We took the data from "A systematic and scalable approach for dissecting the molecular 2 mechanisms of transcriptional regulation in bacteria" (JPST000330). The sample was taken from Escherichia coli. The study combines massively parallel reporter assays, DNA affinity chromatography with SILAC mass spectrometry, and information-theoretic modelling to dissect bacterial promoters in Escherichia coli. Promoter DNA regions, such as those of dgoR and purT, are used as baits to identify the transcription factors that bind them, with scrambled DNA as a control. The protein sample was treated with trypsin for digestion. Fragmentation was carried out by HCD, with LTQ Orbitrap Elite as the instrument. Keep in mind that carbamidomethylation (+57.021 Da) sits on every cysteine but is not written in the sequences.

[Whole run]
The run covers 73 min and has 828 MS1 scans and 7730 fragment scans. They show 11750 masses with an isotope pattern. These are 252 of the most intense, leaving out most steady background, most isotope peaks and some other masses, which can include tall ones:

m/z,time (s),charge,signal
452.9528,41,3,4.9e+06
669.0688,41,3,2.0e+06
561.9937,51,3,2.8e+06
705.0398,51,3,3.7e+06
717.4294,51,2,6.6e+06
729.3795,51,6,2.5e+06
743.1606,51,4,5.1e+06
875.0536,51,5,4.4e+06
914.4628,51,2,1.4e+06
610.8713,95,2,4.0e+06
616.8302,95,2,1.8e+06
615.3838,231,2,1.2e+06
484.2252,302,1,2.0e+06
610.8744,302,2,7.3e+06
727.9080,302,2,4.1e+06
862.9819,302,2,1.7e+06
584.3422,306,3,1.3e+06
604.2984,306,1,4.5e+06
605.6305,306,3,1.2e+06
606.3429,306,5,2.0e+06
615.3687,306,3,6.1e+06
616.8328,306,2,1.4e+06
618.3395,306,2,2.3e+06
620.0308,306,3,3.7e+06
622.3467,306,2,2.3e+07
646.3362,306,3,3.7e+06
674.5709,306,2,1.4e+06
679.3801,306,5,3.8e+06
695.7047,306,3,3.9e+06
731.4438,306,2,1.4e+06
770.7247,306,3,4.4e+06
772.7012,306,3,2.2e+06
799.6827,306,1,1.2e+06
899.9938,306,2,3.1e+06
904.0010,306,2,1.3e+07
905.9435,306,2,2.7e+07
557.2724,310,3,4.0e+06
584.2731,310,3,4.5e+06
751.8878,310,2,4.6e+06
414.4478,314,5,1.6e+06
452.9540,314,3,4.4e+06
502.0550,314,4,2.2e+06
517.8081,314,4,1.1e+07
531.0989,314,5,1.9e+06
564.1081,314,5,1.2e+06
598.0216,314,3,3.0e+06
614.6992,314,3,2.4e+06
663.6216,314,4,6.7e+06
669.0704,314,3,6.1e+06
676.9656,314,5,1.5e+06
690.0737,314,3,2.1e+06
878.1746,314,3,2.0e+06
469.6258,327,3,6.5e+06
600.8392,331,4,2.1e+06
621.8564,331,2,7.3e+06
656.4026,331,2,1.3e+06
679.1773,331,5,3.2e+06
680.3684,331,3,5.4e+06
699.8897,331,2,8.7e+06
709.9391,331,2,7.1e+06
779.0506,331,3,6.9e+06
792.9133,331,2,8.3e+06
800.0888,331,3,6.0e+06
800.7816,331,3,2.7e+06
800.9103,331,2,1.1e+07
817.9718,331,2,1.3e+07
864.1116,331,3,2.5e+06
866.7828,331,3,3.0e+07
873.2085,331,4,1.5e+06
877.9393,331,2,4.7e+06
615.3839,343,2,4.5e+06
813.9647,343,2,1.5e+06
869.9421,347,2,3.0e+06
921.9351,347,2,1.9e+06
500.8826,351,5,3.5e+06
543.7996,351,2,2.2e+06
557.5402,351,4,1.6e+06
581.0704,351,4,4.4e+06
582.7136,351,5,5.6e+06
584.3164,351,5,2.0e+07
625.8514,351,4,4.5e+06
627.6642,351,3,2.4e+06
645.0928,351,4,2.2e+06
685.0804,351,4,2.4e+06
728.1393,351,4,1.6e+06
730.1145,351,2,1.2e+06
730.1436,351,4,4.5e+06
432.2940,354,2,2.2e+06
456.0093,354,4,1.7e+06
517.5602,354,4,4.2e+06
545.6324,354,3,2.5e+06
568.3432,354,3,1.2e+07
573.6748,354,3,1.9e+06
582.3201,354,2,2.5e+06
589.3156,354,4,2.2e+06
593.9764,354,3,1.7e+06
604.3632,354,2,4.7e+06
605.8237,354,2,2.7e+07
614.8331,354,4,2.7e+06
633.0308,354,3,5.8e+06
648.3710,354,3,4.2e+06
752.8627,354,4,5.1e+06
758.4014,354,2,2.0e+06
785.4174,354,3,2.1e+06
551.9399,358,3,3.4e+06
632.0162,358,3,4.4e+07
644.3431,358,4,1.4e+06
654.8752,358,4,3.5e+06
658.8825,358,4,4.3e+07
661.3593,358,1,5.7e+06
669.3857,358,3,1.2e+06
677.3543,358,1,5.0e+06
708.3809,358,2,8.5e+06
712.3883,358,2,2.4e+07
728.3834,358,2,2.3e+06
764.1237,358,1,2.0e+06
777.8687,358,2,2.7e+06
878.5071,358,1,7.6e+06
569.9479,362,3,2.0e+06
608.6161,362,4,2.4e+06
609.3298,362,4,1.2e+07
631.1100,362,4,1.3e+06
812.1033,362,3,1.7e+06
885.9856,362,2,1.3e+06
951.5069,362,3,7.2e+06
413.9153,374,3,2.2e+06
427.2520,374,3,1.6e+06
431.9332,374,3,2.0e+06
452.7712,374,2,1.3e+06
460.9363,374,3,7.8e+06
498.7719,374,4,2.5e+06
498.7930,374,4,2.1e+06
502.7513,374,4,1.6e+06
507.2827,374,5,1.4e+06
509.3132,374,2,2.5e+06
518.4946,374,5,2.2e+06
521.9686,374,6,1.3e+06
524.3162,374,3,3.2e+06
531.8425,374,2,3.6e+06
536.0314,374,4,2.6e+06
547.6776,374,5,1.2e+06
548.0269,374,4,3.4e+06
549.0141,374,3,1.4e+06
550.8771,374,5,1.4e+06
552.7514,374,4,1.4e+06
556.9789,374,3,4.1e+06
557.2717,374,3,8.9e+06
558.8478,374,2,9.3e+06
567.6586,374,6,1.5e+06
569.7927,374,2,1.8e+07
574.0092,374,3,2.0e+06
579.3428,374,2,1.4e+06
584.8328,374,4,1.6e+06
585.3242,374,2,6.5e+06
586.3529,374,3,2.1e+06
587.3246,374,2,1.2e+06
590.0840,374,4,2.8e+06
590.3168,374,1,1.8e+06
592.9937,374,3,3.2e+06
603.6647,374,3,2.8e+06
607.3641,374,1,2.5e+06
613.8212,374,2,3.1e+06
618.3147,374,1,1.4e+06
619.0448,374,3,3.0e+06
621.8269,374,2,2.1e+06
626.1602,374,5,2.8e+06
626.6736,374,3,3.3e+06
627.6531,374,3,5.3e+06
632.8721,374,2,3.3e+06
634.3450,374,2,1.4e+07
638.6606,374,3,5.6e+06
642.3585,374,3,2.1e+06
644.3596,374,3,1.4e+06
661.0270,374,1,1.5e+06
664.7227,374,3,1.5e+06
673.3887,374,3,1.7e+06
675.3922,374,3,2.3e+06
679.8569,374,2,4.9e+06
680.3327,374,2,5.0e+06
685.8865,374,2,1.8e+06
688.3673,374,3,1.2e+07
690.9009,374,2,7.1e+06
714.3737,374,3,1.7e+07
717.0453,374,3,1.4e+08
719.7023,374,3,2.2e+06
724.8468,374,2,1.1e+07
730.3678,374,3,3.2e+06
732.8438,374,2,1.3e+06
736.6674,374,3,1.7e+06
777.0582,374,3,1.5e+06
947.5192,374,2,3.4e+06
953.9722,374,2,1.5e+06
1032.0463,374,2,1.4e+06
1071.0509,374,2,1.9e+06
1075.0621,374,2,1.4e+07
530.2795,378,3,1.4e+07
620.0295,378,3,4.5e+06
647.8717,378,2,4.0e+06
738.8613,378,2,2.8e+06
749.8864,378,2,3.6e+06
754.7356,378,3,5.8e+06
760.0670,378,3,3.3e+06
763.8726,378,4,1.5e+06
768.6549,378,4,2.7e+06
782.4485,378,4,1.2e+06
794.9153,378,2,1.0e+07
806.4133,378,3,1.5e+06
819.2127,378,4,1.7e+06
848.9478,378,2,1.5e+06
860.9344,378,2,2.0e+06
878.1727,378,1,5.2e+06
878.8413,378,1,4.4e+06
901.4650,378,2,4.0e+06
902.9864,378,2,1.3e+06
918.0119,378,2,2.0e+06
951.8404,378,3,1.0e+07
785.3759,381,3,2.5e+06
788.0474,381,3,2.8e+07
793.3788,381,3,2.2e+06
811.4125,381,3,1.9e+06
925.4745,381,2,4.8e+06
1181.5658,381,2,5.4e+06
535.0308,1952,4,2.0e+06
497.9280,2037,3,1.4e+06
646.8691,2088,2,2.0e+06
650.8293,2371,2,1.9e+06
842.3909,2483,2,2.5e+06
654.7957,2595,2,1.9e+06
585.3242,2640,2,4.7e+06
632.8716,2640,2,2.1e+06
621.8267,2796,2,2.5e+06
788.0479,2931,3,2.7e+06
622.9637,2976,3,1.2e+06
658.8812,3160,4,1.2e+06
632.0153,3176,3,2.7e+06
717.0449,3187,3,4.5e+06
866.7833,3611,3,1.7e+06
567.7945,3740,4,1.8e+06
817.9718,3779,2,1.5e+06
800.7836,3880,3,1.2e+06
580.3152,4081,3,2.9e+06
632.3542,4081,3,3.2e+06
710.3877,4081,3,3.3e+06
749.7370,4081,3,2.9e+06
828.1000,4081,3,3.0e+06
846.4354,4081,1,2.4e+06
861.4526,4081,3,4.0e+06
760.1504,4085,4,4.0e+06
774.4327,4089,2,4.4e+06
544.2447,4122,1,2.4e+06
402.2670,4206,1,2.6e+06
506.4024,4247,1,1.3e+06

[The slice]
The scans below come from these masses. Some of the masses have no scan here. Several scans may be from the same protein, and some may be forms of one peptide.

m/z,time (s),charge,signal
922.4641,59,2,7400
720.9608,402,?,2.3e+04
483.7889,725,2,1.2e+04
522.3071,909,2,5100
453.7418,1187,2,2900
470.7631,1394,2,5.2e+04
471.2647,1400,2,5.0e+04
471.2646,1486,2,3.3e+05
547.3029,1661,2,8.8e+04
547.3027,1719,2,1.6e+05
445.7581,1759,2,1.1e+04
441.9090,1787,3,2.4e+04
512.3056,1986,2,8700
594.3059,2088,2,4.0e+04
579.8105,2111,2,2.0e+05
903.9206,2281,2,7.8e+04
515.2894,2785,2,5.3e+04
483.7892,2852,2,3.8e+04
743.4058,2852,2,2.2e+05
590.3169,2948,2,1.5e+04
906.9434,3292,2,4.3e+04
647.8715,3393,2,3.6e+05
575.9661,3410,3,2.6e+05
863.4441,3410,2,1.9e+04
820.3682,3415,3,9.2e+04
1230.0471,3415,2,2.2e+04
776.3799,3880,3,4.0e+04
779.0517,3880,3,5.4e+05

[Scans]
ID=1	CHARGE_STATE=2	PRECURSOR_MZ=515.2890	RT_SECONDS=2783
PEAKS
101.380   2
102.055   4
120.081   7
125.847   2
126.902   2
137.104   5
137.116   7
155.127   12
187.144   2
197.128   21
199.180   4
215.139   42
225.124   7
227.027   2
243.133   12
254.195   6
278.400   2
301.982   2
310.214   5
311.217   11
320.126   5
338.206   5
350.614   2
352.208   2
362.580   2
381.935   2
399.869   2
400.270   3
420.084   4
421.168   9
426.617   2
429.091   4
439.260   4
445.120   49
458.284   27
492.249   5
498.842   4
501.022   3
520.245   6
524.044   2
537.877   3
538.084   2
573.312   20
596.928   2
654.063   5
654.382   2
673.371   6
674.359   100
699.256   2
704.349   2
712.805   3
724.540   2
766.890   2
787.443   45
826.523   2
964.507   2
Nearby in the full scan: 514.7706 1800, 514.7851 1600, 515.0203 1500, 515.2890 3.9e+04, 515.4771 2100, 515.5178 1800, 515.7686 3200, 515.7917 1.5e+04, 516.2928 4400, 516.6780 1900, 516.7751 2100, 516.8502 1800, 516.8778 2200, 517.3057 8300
What each peak is:
ion	m/z
y1 +K(+8)	155.127
y2 +V	254.195
y3 +G	311.217
y4 +F	458.284
y5 +D	573.312
y6 +T	674.359
y7 +I	787.443
b2 +EL	243.133
y1-H2O	137.116
b2-H2O	225.124
b3-H2O	338.206
a1	102.055
a2	215.139
int(DFG)	320.126
int(TDFG)	421.168
imm. F	120.081
Candidates:
1. ELITDFGVK(+8) (99%)
Source protein: Purine nucleoside phosphorylase DeoD-type (deoD, P0ABP9)

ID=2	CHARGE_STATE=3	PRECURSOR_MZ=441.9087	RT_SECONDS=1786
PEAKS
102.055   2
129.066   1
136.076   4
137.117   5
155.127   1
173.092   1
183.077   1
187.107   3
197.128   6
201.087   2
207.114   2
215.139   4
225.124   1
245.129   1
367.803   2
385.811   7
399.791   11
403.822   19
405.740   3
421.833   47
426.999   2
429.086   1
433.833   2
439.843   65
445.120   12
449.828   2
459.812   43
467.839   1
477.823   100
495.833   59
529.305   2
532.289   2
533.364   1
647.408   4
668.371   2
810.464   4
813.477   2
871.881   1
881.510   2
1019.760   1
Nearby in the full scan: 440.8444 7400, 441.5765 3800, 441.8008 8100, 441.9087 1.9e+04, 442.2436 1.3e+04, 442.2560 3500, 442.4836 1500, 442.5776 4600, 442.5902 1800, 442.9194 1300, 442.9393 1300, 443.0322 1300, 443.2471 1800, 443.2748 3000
What each peak is:
ion	m/z
y1 +K(+8)	155.127
y4 +ELK(+8)	533.364
y5 +N	647.408
y6 +Y	810.464
y6++	405.740
y7 +A	881.510
y1-H2O	137.117
y9-H2O++	532.289
b2-H2O	225.124
a1	102.055
a2	215.139
imm. Y	136.076
Candidates:
1. EIEAAYNELK(+8)K(+8) (75%)
2. anything else (25%)
Source protein: Spermidine/putrescine-binding periplasmic protein (potD, P0AFK9), if the peptide is right

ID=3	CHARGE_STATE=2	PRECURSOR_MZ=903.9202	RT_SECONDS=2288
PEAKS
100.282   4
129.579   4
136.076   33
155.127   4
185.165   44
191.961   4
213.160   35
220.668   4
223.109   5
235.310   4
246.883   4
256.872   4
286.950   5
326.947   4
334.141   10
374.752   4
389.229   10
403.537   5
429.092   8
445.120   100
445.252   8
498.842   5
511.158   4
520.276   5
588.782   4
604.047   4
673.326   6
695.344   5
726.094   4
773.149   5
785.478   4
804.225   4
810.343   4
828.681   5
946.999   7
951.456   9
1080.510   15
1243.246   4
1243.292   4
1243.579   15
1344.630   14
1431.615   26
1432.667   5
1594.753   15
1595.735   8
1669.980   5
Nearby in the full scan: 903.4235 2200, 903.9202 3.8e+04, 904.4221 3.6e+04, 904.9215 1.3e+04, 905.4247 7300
What each peak is:
ion	m/z
y1 +K(+8)	155.127
y3 +YA	389.229
y4 +M	520.276
y12	1431.615
b2 +VI	213.160
b4-H2O	445.252
a2	185.165
imm. Y	136.076
Candidates:
1. VIYSTYESNETMYAK(+8) (65%)
2. anything else (35%)
Source protein: Spermidine/putrescine-binding periplasmic protein (potD, P0AFK9), if the peptide is right

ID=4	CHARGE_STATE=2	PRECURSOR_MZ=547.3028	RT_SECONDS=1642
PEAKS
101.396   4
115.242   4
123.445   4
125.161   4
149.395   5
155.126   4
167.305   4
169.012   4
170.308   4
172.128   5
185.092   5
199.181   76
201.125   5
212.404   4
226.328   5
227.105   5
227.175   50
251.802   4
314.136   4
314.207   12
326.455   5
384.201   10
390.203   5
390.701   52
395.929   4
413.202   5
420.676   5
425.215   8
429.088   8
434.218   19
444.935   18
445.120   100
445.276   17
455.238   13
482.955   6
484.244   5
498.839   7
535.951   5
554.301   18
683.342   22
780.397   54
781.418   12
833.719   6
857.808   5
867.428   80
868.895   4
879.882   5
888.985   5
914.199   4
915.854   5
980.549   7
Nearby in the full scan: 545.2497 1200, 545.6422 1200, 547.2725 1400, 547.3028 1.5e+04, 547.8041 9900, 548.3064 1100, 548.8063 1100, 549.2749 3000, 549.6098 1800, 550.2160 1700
What each peak is:
ion	m/z
y1 +K(+8)	155.126
y4 +AND	455.238
y5 +V	554.301
y6 +E	683.342
y7 +P	780.397
y7++	390.701
y8 +S	867.428
y8++	434.218
b2 +LL	227.175
b3 +S	314.207
y8-H2O++	425.215
a2	199.181
int(SP)	185.092
int(LS)	201.125
int(SPE)	314.136
int(SPEV)	413.202
Candidates:
1. LLSPEVANDK(+8) (99%)
Source protein: Spermidine/putrescine-binding periplasmic protein (potD, P0AFK9)

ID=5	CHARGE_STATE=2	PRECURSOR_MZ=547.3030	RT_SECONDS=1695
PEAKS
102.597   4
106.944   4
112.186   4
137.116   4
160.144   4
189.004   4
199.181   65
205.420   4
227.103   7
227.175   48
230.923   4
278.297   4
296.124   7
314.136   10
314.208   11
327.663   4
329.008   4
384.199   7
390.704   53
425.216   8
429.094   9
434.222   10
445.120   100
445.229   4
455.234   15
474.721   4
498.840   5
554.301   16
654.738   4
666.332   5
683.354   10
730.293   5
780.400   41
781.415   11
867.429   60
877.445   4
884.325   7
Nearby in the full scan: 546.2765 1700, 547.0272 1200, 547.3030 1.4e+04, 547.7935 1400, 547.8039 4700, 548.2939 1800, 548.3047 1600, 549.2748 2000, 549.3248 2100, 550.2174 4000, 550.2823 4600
The same precursor as scan 4. Shared peaks include that scan's b3, y4, y5, y6, y7, y7++, y8 and y8++.
What each peak is:
ion	m/z
y3 +NDK(+8)	384.199
y4 +A	455.234
y5 +V	554.301
y6 +E	683.354
y7 +P	780.400
y7++	390.704
y8 +S	867.429
y8++	434.222
b2 +LL	227.175
b3 +S	314.208
y1-H2O	137.116
y8-H2O++	425.216
a2	199.181
int(PE)	227.103
int(SPE-H2O)	296.124
int(SPE)	314.136
Candidates:
1. LLSPEVANDK(+8) (99%)
Source protein: Spermidine/putrescine-binding periplasmic protein (potD, P0AFK9)

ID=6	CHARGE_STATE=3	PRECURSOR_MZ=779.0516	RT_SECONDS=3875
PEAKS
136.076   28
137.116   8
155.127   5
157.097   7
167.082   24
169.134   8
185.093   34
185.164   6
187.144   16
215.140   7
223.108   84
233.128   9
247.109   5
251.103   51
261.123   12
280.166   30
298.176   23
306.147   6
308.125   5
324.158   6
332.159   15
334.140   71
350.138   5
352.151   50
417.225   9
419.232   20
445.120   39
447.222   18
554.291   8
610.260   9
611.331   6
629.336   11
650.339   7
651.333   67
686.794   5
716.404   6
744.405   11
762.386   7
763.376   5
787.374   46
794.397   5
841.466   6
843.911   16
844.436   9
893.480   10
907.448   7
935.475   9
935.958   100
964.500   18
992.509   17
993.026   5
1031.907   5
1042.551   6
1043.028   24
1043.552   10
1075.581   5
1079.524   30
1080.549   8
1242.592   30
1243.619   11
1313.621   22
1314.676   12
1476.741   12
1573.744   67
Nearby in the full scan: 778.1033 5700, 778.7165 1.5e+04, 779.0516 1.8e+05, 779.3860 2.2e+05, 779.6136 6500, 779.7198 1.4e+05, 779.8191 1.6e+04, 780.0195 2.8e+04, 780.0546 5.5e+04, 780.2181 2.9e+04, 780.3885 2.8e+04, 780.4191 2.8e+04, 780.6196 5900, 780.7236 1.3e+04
What each peak is:
ion	m/z
y1 +K(+8)	155.127
y3 +FD	417.225
y5 +PH	651.333
y8 +ALE	964.500
y9 +D	1079.524
y10 +Y	1242.592
y11 +A	1313.621
y13 +PY	1573.744
y13++	787.374
y14++ +L	843.911
y16++ +PS	935.958
y17++ +L	992.509
y18++ +T	1043.028
b2 +SY	251.103
b3 +T	352.151
y1-H2O	137.116
b3-H2O	334.140
b4-H2O	447.222
a2	223.108
a3	324.158
int(PS-CO)	157.097
int(PS-H2O)	167.082
int(PS)	185.093
int(TL-CO)	187.144
int(TL)	215.140
int(PY-CO)	233.128
int(PY)	261.123
int(LPS-H2O)	280.166
int(LPS)	298.176
int(PYA)	332.159
imm. Y	136.076
Candidates:
1. SYTLPSLPYAYDALEPHFDK(+8) (99%)
Source protein: Superoxide dismutase [Mn] (sodA, P66828)

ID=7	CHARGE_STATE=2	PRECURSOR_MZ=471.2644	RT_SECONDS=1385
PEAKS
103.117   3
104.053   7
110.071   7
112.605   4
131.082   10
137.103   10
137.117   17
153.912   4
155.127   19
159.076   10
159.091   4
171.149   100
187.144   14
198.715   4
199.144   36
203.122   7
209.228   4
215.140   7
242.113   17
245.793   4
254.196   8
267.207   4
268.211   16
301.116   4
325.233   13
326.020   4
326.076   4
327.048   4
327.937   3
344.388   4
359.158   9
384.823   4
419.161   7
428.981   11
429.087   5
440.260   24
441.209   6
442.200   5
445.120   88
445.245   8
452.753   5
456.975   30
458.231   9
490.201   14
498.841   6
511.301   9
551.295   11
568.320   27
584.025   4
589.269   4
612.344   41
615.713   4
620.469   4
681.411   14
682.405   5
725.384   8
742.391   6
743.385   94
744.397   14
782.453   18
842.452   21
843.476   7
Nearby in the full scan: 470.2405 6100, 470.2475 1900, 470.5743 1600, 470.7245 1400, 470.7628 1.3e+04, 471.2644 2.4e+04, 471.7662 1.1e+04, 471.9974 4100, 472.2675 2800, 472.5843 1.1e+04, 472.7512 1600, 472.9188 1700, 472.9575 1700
What each peak is:
ion	m/z
y1 +K(+8)	155.127
y2 +V	254.196
y3 +A	325.233
y4 +D	440.260
y5 +A	511.301
y6 +T	612.344
y7 +M	743.385
y8 +V	842.452
b2 +VV	199.144
y1-H2O	137.117
a2	171.149
int(TADA)	359.158
int(MTAD)	419.161
imm. M	104.053
Candidates:
1. VVMTADAVK(+8) (99%)
Source protein: Large ribosomal subunit protein uL4 (rplD, P60725)

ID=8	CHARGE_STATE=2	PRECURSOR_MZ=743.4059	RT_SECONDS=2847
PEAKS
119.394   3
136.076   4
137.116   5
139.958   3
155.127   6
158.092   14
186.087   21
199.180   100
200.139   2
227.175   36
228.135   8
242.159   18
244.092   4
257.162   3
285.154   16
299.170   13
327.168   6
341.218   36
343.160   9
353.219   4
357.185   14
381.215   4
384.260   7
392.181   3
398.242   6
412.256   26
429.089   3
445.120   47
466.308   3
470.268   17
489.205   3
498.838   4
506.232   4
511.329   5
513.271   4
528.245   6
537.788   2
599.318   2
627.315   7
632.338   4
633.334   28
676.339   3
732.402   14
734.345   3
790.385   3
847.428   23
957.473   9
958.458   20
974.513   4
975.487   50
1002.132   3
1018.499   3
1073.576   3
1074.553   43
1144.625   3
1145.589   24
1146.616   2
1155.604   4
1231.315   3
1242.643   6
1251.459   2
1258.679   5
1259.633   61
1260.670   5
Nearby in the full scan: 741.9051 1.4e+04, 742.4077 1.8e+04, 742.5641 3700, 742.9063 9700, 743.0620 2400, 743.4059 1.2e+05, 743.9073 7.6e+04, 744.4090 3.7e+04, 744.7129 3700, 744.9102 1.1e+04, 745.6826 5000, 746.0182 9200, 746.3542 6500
What each peak is:
ion	m/z
y1 +K(+8)	155.127
y2 +S	242.159
y3 +D	357.185
y4 +L	470.268
y5 +Y	633.334
y6 +V	732.402
y7 +D	847.428
y8 +Q	975.487
y9 +V	1074.553
y10 +A	1145.589
y11 +N	1259.633
b2 +LI	227.175
b3 +N	341.218
b4 +A	412.256
b5 +V	511.329
y1-H2O	137.116
y8-H2O	957.473
y8-NH3	958.458
a2	199.180
a4	384.260
int(NA-CO)	158.092
int(NA)	186.087
int(IN-CO)	200.139
int(IN)	228.135
int(QD)	244.092
int(NAV)	285.154
int(INA)	299.170
int(VQD)	343.160
int(YLD)	392.181
int(INAV)	398.242
imm. Y	136.076
Candidates:
1. LINAVQDVYLDSK(+8) (99%)
Source protein: Fructose-bisphosphate aldolase class 1 (fbaB, P0A991)

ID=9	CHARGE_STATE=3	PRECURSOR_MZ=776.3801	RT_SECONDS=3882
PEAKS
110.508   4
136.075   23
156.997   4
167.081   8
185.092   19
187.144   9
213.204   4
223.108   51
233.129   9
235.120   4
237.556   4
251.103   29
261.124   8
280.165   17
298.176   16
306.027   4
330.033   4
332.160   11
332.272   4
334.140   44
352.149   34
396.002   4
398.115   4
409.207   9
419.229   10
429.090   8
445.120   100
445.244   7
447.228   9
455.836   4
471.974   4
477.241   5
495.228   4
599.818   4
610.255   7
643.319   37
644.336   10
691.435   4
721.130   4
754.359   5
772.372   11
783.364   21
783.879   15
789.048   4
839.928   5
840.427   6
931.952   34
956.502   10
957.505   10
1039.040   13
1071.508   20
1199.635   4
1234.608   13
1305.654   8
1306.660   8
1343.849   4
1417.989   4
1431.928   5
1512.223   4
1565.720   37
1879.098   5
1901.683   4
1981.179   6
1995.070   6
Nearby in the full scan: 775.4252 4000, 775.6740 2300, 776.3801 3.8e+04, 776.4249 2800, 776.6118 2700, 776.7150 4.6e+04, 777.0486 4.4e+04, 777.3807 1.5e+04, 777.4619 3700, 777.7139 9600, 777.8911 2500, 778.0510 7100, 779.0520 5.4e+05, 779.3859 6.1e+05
Relative to scan 6, this peptide measures about 8.01 Da lighter. Recurring here: that scan's b2 and b3. Moved by the same mass, divided by the ion's charge: scan 6's y3 to 409.207, y5 to 643.319, y9 to 1071.508, y13 to 1565.720, y13++ to 783.364.
What each peak is:
ion	m/z
y3 +FDK	409.207
y5 +PH	643.319
y9	1071.508
y13	1565.720
y13++	783.364
y16++ +PSL	931.952
b2 +SY	251.103
b3 +T	352.149
y6-H2O	754.359
b3-H2O	334.140
b4-H2O	447.228
a2	223.108
int(PS-H2O)	167.081
int(PS)	185.092
int(PY-CO)	233.129
int(PH)	235.120
int(PY)	261.124
int(LPS-H2O)	280.165
int(LPS)	298.176
int(PYA)	332.160
int(LPYA)	445.244
int(PYAYD)	610.255
imm. Y	136.075
Candidates:
1. SYTLPSLPYAYDALEPHFDK (90%)
Source protein: Superoxide dismutase [Mn] (sodA, P66828)

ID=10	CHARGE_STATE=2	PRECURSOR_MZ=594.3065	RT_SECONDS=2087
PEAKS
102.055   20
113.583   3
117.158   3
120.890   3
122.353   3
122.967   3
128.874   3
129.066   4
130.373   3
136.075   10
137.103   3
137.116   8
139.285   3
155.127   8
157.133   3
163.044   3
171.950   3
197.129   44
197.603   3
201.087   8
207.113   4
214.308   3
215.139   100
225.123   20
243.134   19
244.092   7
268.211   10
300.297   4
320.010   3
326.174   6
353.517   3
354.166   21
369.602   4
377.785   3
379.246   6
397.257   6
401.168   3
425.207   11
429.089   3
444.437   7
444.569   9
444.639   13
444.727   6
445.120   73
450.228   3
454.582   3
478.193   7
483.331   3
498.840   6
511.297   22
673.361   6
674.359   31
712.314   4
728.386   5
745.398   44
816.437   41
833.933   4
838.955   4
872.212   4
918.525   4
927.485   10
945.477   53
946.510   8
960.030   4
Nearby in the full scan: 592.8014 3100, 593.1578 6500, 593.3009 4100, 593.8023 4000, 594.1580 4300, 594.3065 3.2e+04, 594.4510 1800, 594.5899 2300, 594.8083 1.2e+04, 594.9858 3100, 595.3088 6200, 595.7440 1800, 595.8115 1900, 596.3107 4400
What each peak is:
ion	m/z
y1 +K(+8)	155.127
y2 +L	268.211
y3 +E	397.257
y4 +N	511.297
y5 +Y	674.359
y6 +A	745.398
y7 +A	816.437
y8 +E	945.477
b2 +EI	243.134
y1-H2O	137.116
y3-H2O	379.246
b2-H2O	225.123
b3-H2O	354.166
b4-H2O	425.207
a1	102.055
a2	215.139
int(EA)	201.087
int(NE)	244.092
int(AYNE)	478.193
imm. Y	136.075
Candidates:
1. EIEAAYNELK(+8) (99%)
Source protein: Spermidine/putrescine-binding periplasmic protein (potD, P0AFK9)

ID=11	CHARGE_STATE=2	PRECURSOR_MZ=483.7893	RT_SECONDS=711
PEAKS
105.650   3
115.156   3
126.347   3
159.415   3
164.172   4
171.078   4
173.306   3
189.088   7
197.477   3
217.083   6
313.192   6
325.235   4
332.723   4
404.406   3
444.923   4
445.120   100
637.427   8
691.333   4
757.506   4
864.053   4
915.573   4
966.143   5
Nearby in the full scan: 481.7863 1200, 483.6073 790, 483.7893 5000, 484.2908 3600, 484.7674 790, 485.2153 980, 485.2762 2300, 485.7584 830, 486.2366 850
What each peak is: no ion series assigned
Candidates: unidentified

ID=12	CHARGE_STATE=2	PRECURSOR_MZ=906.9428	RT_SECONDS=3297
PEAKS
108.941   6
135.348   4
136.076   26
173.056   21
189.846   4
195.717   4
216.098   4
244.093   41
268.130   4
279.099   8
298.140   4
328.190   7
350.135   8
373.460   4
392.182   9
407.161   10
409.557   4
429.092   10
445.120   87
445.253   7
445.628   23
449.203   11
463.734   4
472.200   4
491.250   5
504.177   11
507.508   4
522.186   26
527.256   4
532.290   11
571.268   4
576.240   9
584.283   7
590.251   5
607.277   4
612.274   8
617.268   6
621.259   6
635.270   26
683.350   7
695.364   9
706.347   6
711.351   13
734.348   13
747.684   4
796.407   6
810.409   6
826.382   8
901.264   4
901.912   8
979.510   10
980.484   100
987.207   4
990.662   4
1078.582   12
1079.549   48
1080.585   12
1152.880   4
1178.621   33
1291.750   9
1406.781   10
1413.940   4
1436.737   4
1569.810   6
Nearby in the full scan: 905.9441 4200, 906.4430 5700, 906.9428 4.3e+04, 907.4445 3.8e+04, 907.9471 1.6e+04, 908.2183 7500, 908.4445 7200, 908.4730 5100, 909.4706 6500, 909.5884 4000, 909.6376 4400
What each peak is:
ion	m/z
y4	532.290
y6 +TY	796.407
y8 +PS	980.484
y9 +V	1079.549
y10 +V	1178.621
y13 +YDL	1569.810
b2 +DG	173.056
b3 +A	244.093
b4 +Y	407.161
b5 +D	522.186
b6 +L	635.270
b7 +V	734.348
y12-NH3++	695.364
b5-H2O	504.177
b6-H2O	617.268
a3	216.098
a6	607.277
a7	706.347
int(YD)	279.099
int(DLV)	328.190
int(AYD)	350.135
int(YDL)	392.182
int(PSTY)	449.203
int(YDLV)	491.250
int(TYYV)	527.256
imm. Y	136.076
Candidates:
1. DGAYDLVVPSTYYVDK(+8) (99%)
Source protein: Spermidine/putrescine-binding periplasmic protein (potD, P0AFK9)

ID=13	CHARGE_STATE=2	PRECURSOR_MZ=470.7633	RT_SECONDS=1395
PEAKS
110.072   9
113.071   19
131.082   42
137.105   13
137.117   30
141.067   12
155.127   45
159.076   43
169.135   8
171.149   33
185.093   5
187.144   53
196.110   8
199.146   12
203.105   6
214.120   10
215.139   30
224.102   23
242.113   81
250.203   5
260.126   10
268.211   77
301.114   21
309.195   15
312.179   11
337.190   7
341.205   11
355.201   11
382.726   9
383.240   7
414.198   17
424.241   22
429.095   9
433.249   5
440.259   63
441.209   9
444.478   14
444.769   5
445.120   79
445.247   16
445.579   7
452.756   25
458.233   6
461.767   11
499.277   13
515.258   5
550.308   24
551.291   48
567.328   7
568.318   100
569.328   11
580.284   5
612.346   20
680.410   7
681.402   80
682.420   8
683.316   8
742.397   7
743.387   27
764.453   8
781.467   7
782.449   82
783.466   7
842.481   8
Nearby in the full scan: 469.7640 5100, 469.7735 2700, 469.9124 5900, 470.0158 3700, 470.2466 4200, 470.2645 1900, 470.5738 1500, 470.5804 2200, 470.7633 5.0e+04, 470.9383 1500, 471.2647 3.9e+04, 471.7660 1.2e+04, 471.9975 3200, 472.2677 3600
What each peak is:
ion	m/z
y1 +K(+8)	155.127
y2 +L	268.211
y3 +D	383.240
y4 +G	440.259
y5 +Q	568.318
y6 +L	681.402
y6++	341.205
y7 +T	782.449
b2 +GT	159.076
b3 +T	260.126
y1-H2O	137.117
y2-H2O	250.203
y5-H2O	550.308
y5-NH3	551.291
y7-H2O++	382.726
y8-H2O++	433.249
b2-H2O	141.067
b3-H2O	242.113
b4-H2O	355.201
a2	131.082
int(TT-H2O)	185.093
int(TL-CO)	187.144
int(TT)	203.105
int(TL)	215.139
int(QGD)	301.114
int(LQGD)	414.198
Candidates:
1. GTTLQGDLK(+8) (99%)
Source protein: Superoxide dismutase [Mn] (sodA, P66828)

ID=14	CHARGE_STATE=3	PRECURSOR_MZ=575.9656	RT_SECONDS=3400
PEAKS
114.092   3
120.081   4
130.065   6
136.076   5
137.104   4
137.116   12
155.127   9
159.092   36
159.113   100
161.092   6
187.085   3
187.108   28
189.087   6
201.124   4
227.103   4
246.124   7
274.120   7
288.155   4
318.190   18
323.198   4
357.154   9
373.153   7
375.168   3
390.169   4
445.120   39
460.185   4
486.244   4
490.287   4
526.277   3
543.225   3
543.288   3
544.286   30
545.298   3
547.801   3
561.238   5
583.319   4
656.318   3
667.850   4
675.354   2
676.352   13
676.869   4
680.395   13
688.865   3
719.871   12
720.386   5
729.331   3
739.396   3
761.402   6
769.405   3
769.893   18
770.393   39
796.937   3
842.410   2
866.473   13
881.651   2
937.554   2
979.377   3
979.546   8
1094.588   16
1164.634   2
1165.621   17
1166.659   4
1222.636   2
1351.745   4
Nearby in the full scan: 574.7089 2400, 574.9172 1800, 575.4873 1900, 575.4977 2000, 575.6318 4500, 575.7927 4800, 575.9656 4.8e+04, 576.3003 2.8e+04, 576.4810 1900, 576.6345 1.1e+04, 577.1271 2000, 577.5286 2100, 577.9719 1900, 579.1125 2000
What each peak is:
ion	m/z
y1 +K(+8)	155.127
y2 +Y	318.190
y4 +PE	544.286
y5 +K(+8)	680.395
y6 +W	866.473
y7++ +L	490.287
y8 +D	1094.588
y8++	547.801
y9 +A	1165.621
y9++	583.319
y10++ +W	676.352
y11++ +S	719.871
y12++ +T	770.393
b2 +SV	187.108
b3 +T	288.155
y1-H2O	137.116
y4-H2O	526.277
b8-H2O	842.410
a2	159.113
int(TS-CO)	161.092
int(TS)	189.087
int(VT)	201.124
int(PE)	227.103
int(SW-CO)	246.124
int(SW)	274.120
int(WK(+8))	323.198
int(TSW-H2O)	357.154
int(WAD)	373.153
int(TSW)	375.168
int(PEY)	390.169
int(SWAD)	460.185
imm. Y	136.076
imm. W	159.092
Candidates:
1. SVTSWADLWK(+8)PEYK(+8) (99%)
Source protein: Spermidine/putrescine-binding periplasmic protein (potD, P0AFK9)

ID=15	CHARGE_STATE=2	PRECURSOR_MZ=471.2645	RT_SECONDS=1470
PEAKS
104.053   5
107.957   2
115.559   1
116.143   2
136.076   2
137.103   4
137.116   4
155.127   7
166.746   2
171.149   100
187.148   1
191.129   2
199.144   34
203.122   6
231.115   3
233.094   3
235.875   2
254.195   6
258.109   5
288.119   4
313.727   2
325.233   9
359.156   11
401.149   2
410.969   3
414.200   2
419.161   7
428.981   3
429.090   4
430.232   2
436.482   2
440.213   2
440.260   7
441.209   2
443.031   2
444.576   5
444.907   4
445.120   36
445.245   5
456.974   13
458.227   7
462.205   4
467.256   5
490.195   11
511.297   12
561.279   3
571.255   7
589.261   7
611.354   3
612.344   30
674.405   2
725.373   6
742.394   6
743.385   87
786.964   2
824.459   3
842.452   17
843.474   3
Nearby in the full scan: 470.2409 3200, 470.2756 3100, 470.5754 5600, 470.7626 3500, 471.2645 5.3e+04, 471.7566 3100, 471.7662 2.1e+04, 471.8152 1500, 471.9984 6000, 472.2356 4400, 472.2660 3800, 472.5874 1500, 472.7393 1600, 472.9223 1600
Same precursor as scan 7. The peaks in common include scan 7's y1, y2, y3, y4, y5, y6, y7 and y8.
What each peak is:
ion	m/z
y1 +K(+8)	155.127
y2 +V	254.195
y3 +A	325.233
y4 +D	440.260
y5 +A	511.297
y6 +T	612.344
y7 +M	743.385
y8 +V	842.452
b2 +VV	199.144
y1-H2O	137.116
y7-H2O	725.373
a2	171.149
int(VM-CO)	203.122
int(VM)	231.115
int(MT)	233.094
int(ADA)	258.109
int(TAD)	288.119
int(TADA)	359.156
int(MTAD)	419.161
imm. M	104.053
Candidates:
1. VVMTADAVK(+8) (99%)
Source protein: Large ribosomal subunit protein uL4 (rplD, P60725)

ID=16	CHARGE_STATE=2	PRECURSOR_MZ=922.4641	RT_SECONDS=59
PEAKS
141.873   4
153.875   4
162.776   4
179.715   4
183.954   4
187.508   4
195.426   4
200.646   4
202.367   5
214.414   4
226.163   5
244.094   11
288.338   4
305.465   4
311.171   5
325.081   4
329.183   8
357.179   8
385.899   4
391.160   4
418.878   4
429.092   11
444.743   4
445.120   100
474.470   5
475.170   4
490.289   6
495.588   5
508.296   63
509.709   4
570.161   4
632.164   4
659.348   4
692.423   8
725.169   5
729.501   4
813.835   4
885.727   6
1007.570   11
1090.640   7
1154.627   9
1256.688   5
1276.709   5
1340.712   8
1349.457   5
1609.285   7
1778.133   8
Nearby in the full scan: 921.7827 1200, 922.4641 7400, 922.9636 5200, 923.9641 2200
What each peak is:
ion	m/z
y2 +AK(+8)	226.163
y5 +PAN	508.296
y7 +AI	692.423
y10 +DSL	1007.570
b3 +EGG	244.094
b4 +I	357.179
a4	329.183
Candidates:
1. EGGIFWM(ox)DSLAIPANAK(+8) (50%)
2. anything else (50%)
Source protein: Spermidine/putrescine-binding periplasmic protein (potD, P0AFK9), if the peptide is right

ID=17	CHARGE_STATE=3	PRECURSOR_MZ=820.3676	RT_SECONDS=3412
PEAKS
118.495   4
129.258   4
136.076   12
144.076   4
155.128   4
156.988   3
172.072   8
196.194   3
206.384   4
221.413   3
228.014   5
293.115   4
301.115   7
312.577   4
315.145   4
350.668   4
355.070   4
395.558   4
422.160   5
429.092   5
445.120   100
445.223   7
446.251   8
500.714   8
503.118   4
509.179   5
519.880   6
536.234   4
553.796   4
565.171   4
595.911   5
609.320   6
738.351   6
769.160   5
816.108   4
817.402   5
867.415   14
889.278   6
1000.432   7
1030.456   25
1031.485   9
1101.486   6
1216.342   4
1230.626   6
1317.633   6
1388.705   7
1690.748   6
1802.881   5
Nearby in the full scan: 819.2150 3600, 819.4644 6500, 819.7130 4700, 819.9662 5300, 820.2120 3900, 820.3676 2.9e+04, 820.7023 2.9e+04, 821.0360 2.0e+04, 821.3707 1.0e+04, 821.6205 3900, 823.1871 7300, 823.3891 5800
What each peak is:
ion	m/z
y1 +K(+8)	155.128
y3 +YQ	446.251
y4 +Y	609.320
y5 +E	738.351
y7 +YE	1030.456
y10 +SSI	1317.633
b2 +NG	172.072
b3 +E	301.115
b9	1000.432
a2	144.076
int(YEE)	422.160
imm. Y	136.076
Candidates:
1. NGEWQNDVGAASSIYEEYYQK(+8) (90%)
Source protein: Spermidine/putrescine-binding periplasmic protein (potD, P0AFK9)

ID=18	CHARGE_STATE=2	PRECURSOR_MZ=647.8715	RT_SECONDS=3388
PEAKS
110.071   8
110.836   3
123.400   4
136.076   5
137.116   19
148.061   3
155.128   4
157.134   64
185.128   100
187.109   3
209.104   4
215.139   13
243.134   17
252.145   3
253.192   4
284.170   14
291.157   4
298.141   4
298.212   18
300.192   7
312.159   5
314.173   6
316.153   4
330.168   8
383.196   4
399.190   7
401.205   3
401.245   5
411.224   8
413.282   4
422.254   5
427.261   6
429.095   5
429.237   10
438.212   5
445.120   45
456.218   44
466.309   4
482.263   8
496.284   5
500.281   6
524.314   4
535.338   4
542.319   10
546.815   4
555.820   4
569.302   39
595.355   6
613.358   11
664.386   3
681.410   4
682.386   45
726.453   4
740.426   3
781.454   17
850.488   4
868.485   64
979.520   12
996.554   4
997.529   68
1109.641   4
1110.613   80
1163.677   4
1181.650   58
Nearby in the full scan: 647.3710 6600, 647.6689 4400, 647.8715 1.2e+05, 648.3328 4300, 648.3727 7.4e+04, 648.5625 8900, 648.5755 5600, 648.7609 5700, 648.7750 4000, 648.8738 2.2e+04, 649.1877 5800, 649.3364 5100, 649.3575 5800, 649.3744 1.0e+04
What each peak is:
ion	m/z
y1 +E	148.061
y2 +K(+8)	284.170
y4 +GD	456.218
y5 +L	569.302
y6 +L	682.386
y7 +V	781.454
y8 +S	868.485
y9 +E	997.529
y10 +L	1110.613
y11 +A	1181.650
b2 +IA	185.128
b3 +L	298.212
b6 +ESV	613.358
y4-H2O	438.212
y9-H2O	979.520
a2	157.134
int(SV)	187.109
int(LE-CO)	215.139
int(LE)	243.134
int(DK(+8))	252.145
int(SVL)	300.192
int(ALE)	314.173
int(LES)	330.168
int(ALES)	401.205
int(LESV)	429.237
Candidates:
1. IALESVLLGDK(+8)E (99%)
Source protein: Purine nucleoside phosphorylase DeoD-type (deoD, P0ABP9)

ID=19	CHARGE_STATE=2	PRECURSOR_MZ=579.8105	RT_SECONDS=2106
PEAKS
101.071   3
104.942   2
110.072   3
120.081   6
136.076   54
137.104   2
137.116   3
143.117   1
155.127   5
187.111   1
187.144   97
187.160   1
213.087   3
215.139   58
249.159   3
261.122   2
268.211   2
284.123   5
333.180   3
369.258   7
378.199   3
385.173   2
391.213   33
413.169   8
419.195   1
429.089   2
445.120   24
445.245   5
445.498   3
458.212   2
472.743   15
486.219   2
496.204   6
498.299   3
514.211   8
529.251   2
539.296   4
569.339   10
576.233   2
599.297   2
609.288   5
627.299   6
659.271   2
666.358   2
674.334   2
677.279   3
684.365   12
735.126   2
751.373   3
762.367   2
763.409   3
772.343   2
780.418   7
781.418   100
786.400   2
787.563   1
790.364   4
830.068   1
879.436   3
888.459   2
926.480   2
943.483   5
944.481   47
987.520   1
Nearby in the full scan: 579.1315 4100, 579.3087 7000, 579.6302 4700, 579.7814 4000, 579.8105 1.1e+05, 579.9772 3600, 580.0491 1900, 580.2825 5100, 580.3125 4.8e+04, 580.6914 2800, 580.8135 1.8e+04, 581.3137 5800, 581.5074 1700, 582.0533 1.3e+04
What each peak is:
ion	m/z
y1 +K(+8)	155.127
y2 +I	268.211
y3 +T	369.258
y4 +E	498.299
y5 +A	569.339
y6 +D	684.365
y7 +P	781.418
y7++	391.213
y8 +Y	944.481
y8++	472.743
b2 +TL	215.139
b3 +Y	378.199
b7	790.364
y1-H2O	137.116
y6-H2O	666.358
y7-H2O	763.409
a2	187.144
a7	762.367
int(PD)	213.087
int(YP)	261.122
int(PDA)	284.123
int(PDAE)	413.169
int(PDAET)	514.211
int(PDAETI)	627.299
imm. Y	136.076
Candidates:
1. TLYPDAETIK(+8) (99%)
Source protein: Spermidine/putrescine-binding periplasmic protein (potD, P0AFK9)

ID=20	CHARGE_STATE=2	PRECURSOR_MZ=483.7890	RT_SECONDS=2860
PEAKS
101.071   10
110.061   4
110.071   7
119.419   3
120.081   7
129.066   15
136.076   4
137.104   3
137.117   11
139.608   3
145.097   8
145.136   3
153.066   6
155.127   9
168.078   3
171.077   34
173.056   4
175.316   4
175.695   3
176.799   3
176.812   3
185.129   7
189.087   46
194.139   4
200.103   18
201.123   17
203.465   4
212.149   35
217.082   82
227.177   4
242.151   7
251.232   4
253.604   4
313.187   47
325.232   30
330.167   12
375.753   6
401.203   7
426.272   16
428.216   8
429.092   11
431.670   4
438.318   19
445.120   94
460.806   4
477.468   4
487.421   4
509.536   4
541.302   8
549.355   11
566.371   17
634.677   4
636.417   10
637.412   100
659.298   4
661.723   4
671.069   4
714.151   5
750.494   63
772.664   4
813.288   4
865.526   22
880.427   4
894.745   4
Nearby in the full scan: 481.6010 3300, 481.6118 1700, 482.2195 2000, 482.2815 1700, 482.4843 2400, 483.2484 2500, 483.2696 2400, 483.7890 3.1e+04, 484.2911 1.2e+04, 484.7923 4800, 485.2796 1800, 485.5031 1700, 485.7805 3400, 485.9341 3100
What each peak is:
ion	m/z
y1 +K(+8)	155.127
y2 +G	212.149
y3 +L	325.232
y4 +L	438.318
y5 +Q	566.371
y6 +A	637.412
y7 +I	750.494
y7++	375.753
y8 +D	865.526
b2 +TD	217.082
b3 +I	330.167
b4 +A	401.203
y1-H2O	137.117
y2-H2O	194.139
a2	189.087
int(IA)	185.129
int(AQ)	200.103
int(LL)	227.177
int(QL)	242.151
int(IAQ)	313.187
int(IAQL)	426.272
int(DIAQ)	428.216
imm. Q	101.071
Candidates:
1. TDIAQLLGK(+8) (99%)
Source protein: Fructose-bisphosphate aldolase class 1 (fbaB, P0A991)

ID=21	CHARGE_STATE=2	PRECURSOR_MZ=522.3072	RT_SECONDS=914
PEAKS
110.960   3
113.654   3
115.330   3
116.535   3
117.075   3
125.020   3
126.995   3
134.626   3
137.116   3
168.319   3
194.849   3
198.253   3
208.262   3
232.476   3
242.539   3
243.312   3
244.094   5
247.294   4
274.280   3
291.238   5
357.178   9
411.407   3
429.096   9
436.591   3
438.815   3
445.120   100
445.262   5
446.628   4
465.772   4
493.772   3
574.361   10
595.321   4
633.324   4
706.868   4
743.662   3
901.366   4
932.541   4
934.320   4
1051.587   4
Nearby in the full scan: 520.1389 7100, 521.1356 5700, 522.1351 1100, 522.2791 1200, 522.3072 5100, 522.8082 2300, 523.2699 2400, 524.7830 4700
What each peak is:
ion	m/z
y2 +K(+8)K(+8)	291.238
y5 +PAD	574.361
y8++ +DQL	465.772
b3 +LDQ	357.178
y1-H2O	137.116
Candidates:
1. LDQLPADK(+8)K(+8) (30%)
2. anything else (70%)
Source protein: Superoxide dismutase [Mn] (sodA, P66828), if the peptide is right

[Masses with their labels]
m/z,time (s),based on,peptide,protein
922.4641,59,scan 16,EGGIFWM(ox)DSLAIPANAK(+8) (uncertain),"potD, if the peptide is right"
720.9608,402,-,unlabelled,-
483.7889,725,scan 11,unlabelled,-
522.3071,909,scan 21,LDQLPADK(+8)K(+8) (only a guess),"sodA, if the peptide is right"
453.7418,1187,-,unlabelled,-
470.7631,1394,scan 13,GTTLQGDLK(+8),sodA
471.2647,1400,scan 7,VVMTADAVK(+8),rplD
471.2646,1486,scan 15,VVMTADAVK(+8),rplD
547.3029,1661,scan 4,LLSPEVANDK(+8),potD
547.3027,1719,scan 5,LLSPEVANDK(+8),potD
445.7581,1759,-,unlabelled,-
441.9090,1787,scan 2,EIEAAYNELK(+8)K(+8) (uncertain),"potD, if the peptide is right"
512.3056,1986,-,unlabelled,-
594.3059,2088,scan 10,EIEAAYNELK(+8),potD
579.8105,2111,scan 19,TLYPDAETIK(+8),potD
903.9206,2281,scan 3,VIYSTYESNETMYAK(+8) (uncertain),"potD, if the peptide is right"
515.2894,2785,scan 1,ELITDFGVK(+8),deoD
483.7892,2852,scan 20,TDIAQLLGK(+8),fbaB
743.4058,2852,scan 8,LINAVQDVYLDSK(+8),fbaB
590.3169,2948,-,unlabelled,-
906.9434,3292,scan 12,DGAYDLVVPSTYYVDK(+8),potD
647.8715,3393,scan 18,IALESVLLGDK(+8)E,deoD
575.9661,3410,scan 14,SVTSWADLWK(+8)PEYK(+8),potD
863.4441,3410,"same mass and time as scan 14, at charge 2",SVTSWADLWK(+8)PEYK(+8),potD
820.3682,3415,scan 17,NGEWQNDVGAASSIYEEYYQK(+8),potD
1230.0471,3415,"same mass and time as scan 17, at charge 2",NGEWQNDVGAASSIYEEYYQK(+8),potD
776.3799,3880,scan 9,SYTLPSLPYAYDALEPHFDK,sodA
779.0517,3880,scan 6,SYTLPSLPYAYDALEPHFDK(+8),sodA

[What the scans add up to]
- Scans 1 and 18: 2 peptides of Purine nucleoside phosphorylase DeoD-type (deoD, P0ABP9). These scans cover residues 76-84 and 228-239 of its 239 residues.
- Scans 4, 5, 10, 12, 14, 17 and 19: 6 peptides of Spermidine/putrescine-binding periplasmic protein (potD, P0AFK9). These scans cover residues 74-89, 147-160, 191-200 and 303-343 of its 348 residues. Scans 2, 3 and 16 may belong here too.
- Scans 6, 9 and 13: 2 peptides of Superoxide dismutase [Mn] (sodA, P66828). These scans cover residues 2-21 and 92-100 of its 206 residues. Scan 21 may belong here too.
- Scans 8 and 20: 2 peptides of Fructose-bisphosphate aldolase class 1 (fbaB, P0A991). These scans cover residues 2-10 and 334-346 of its 350 residues.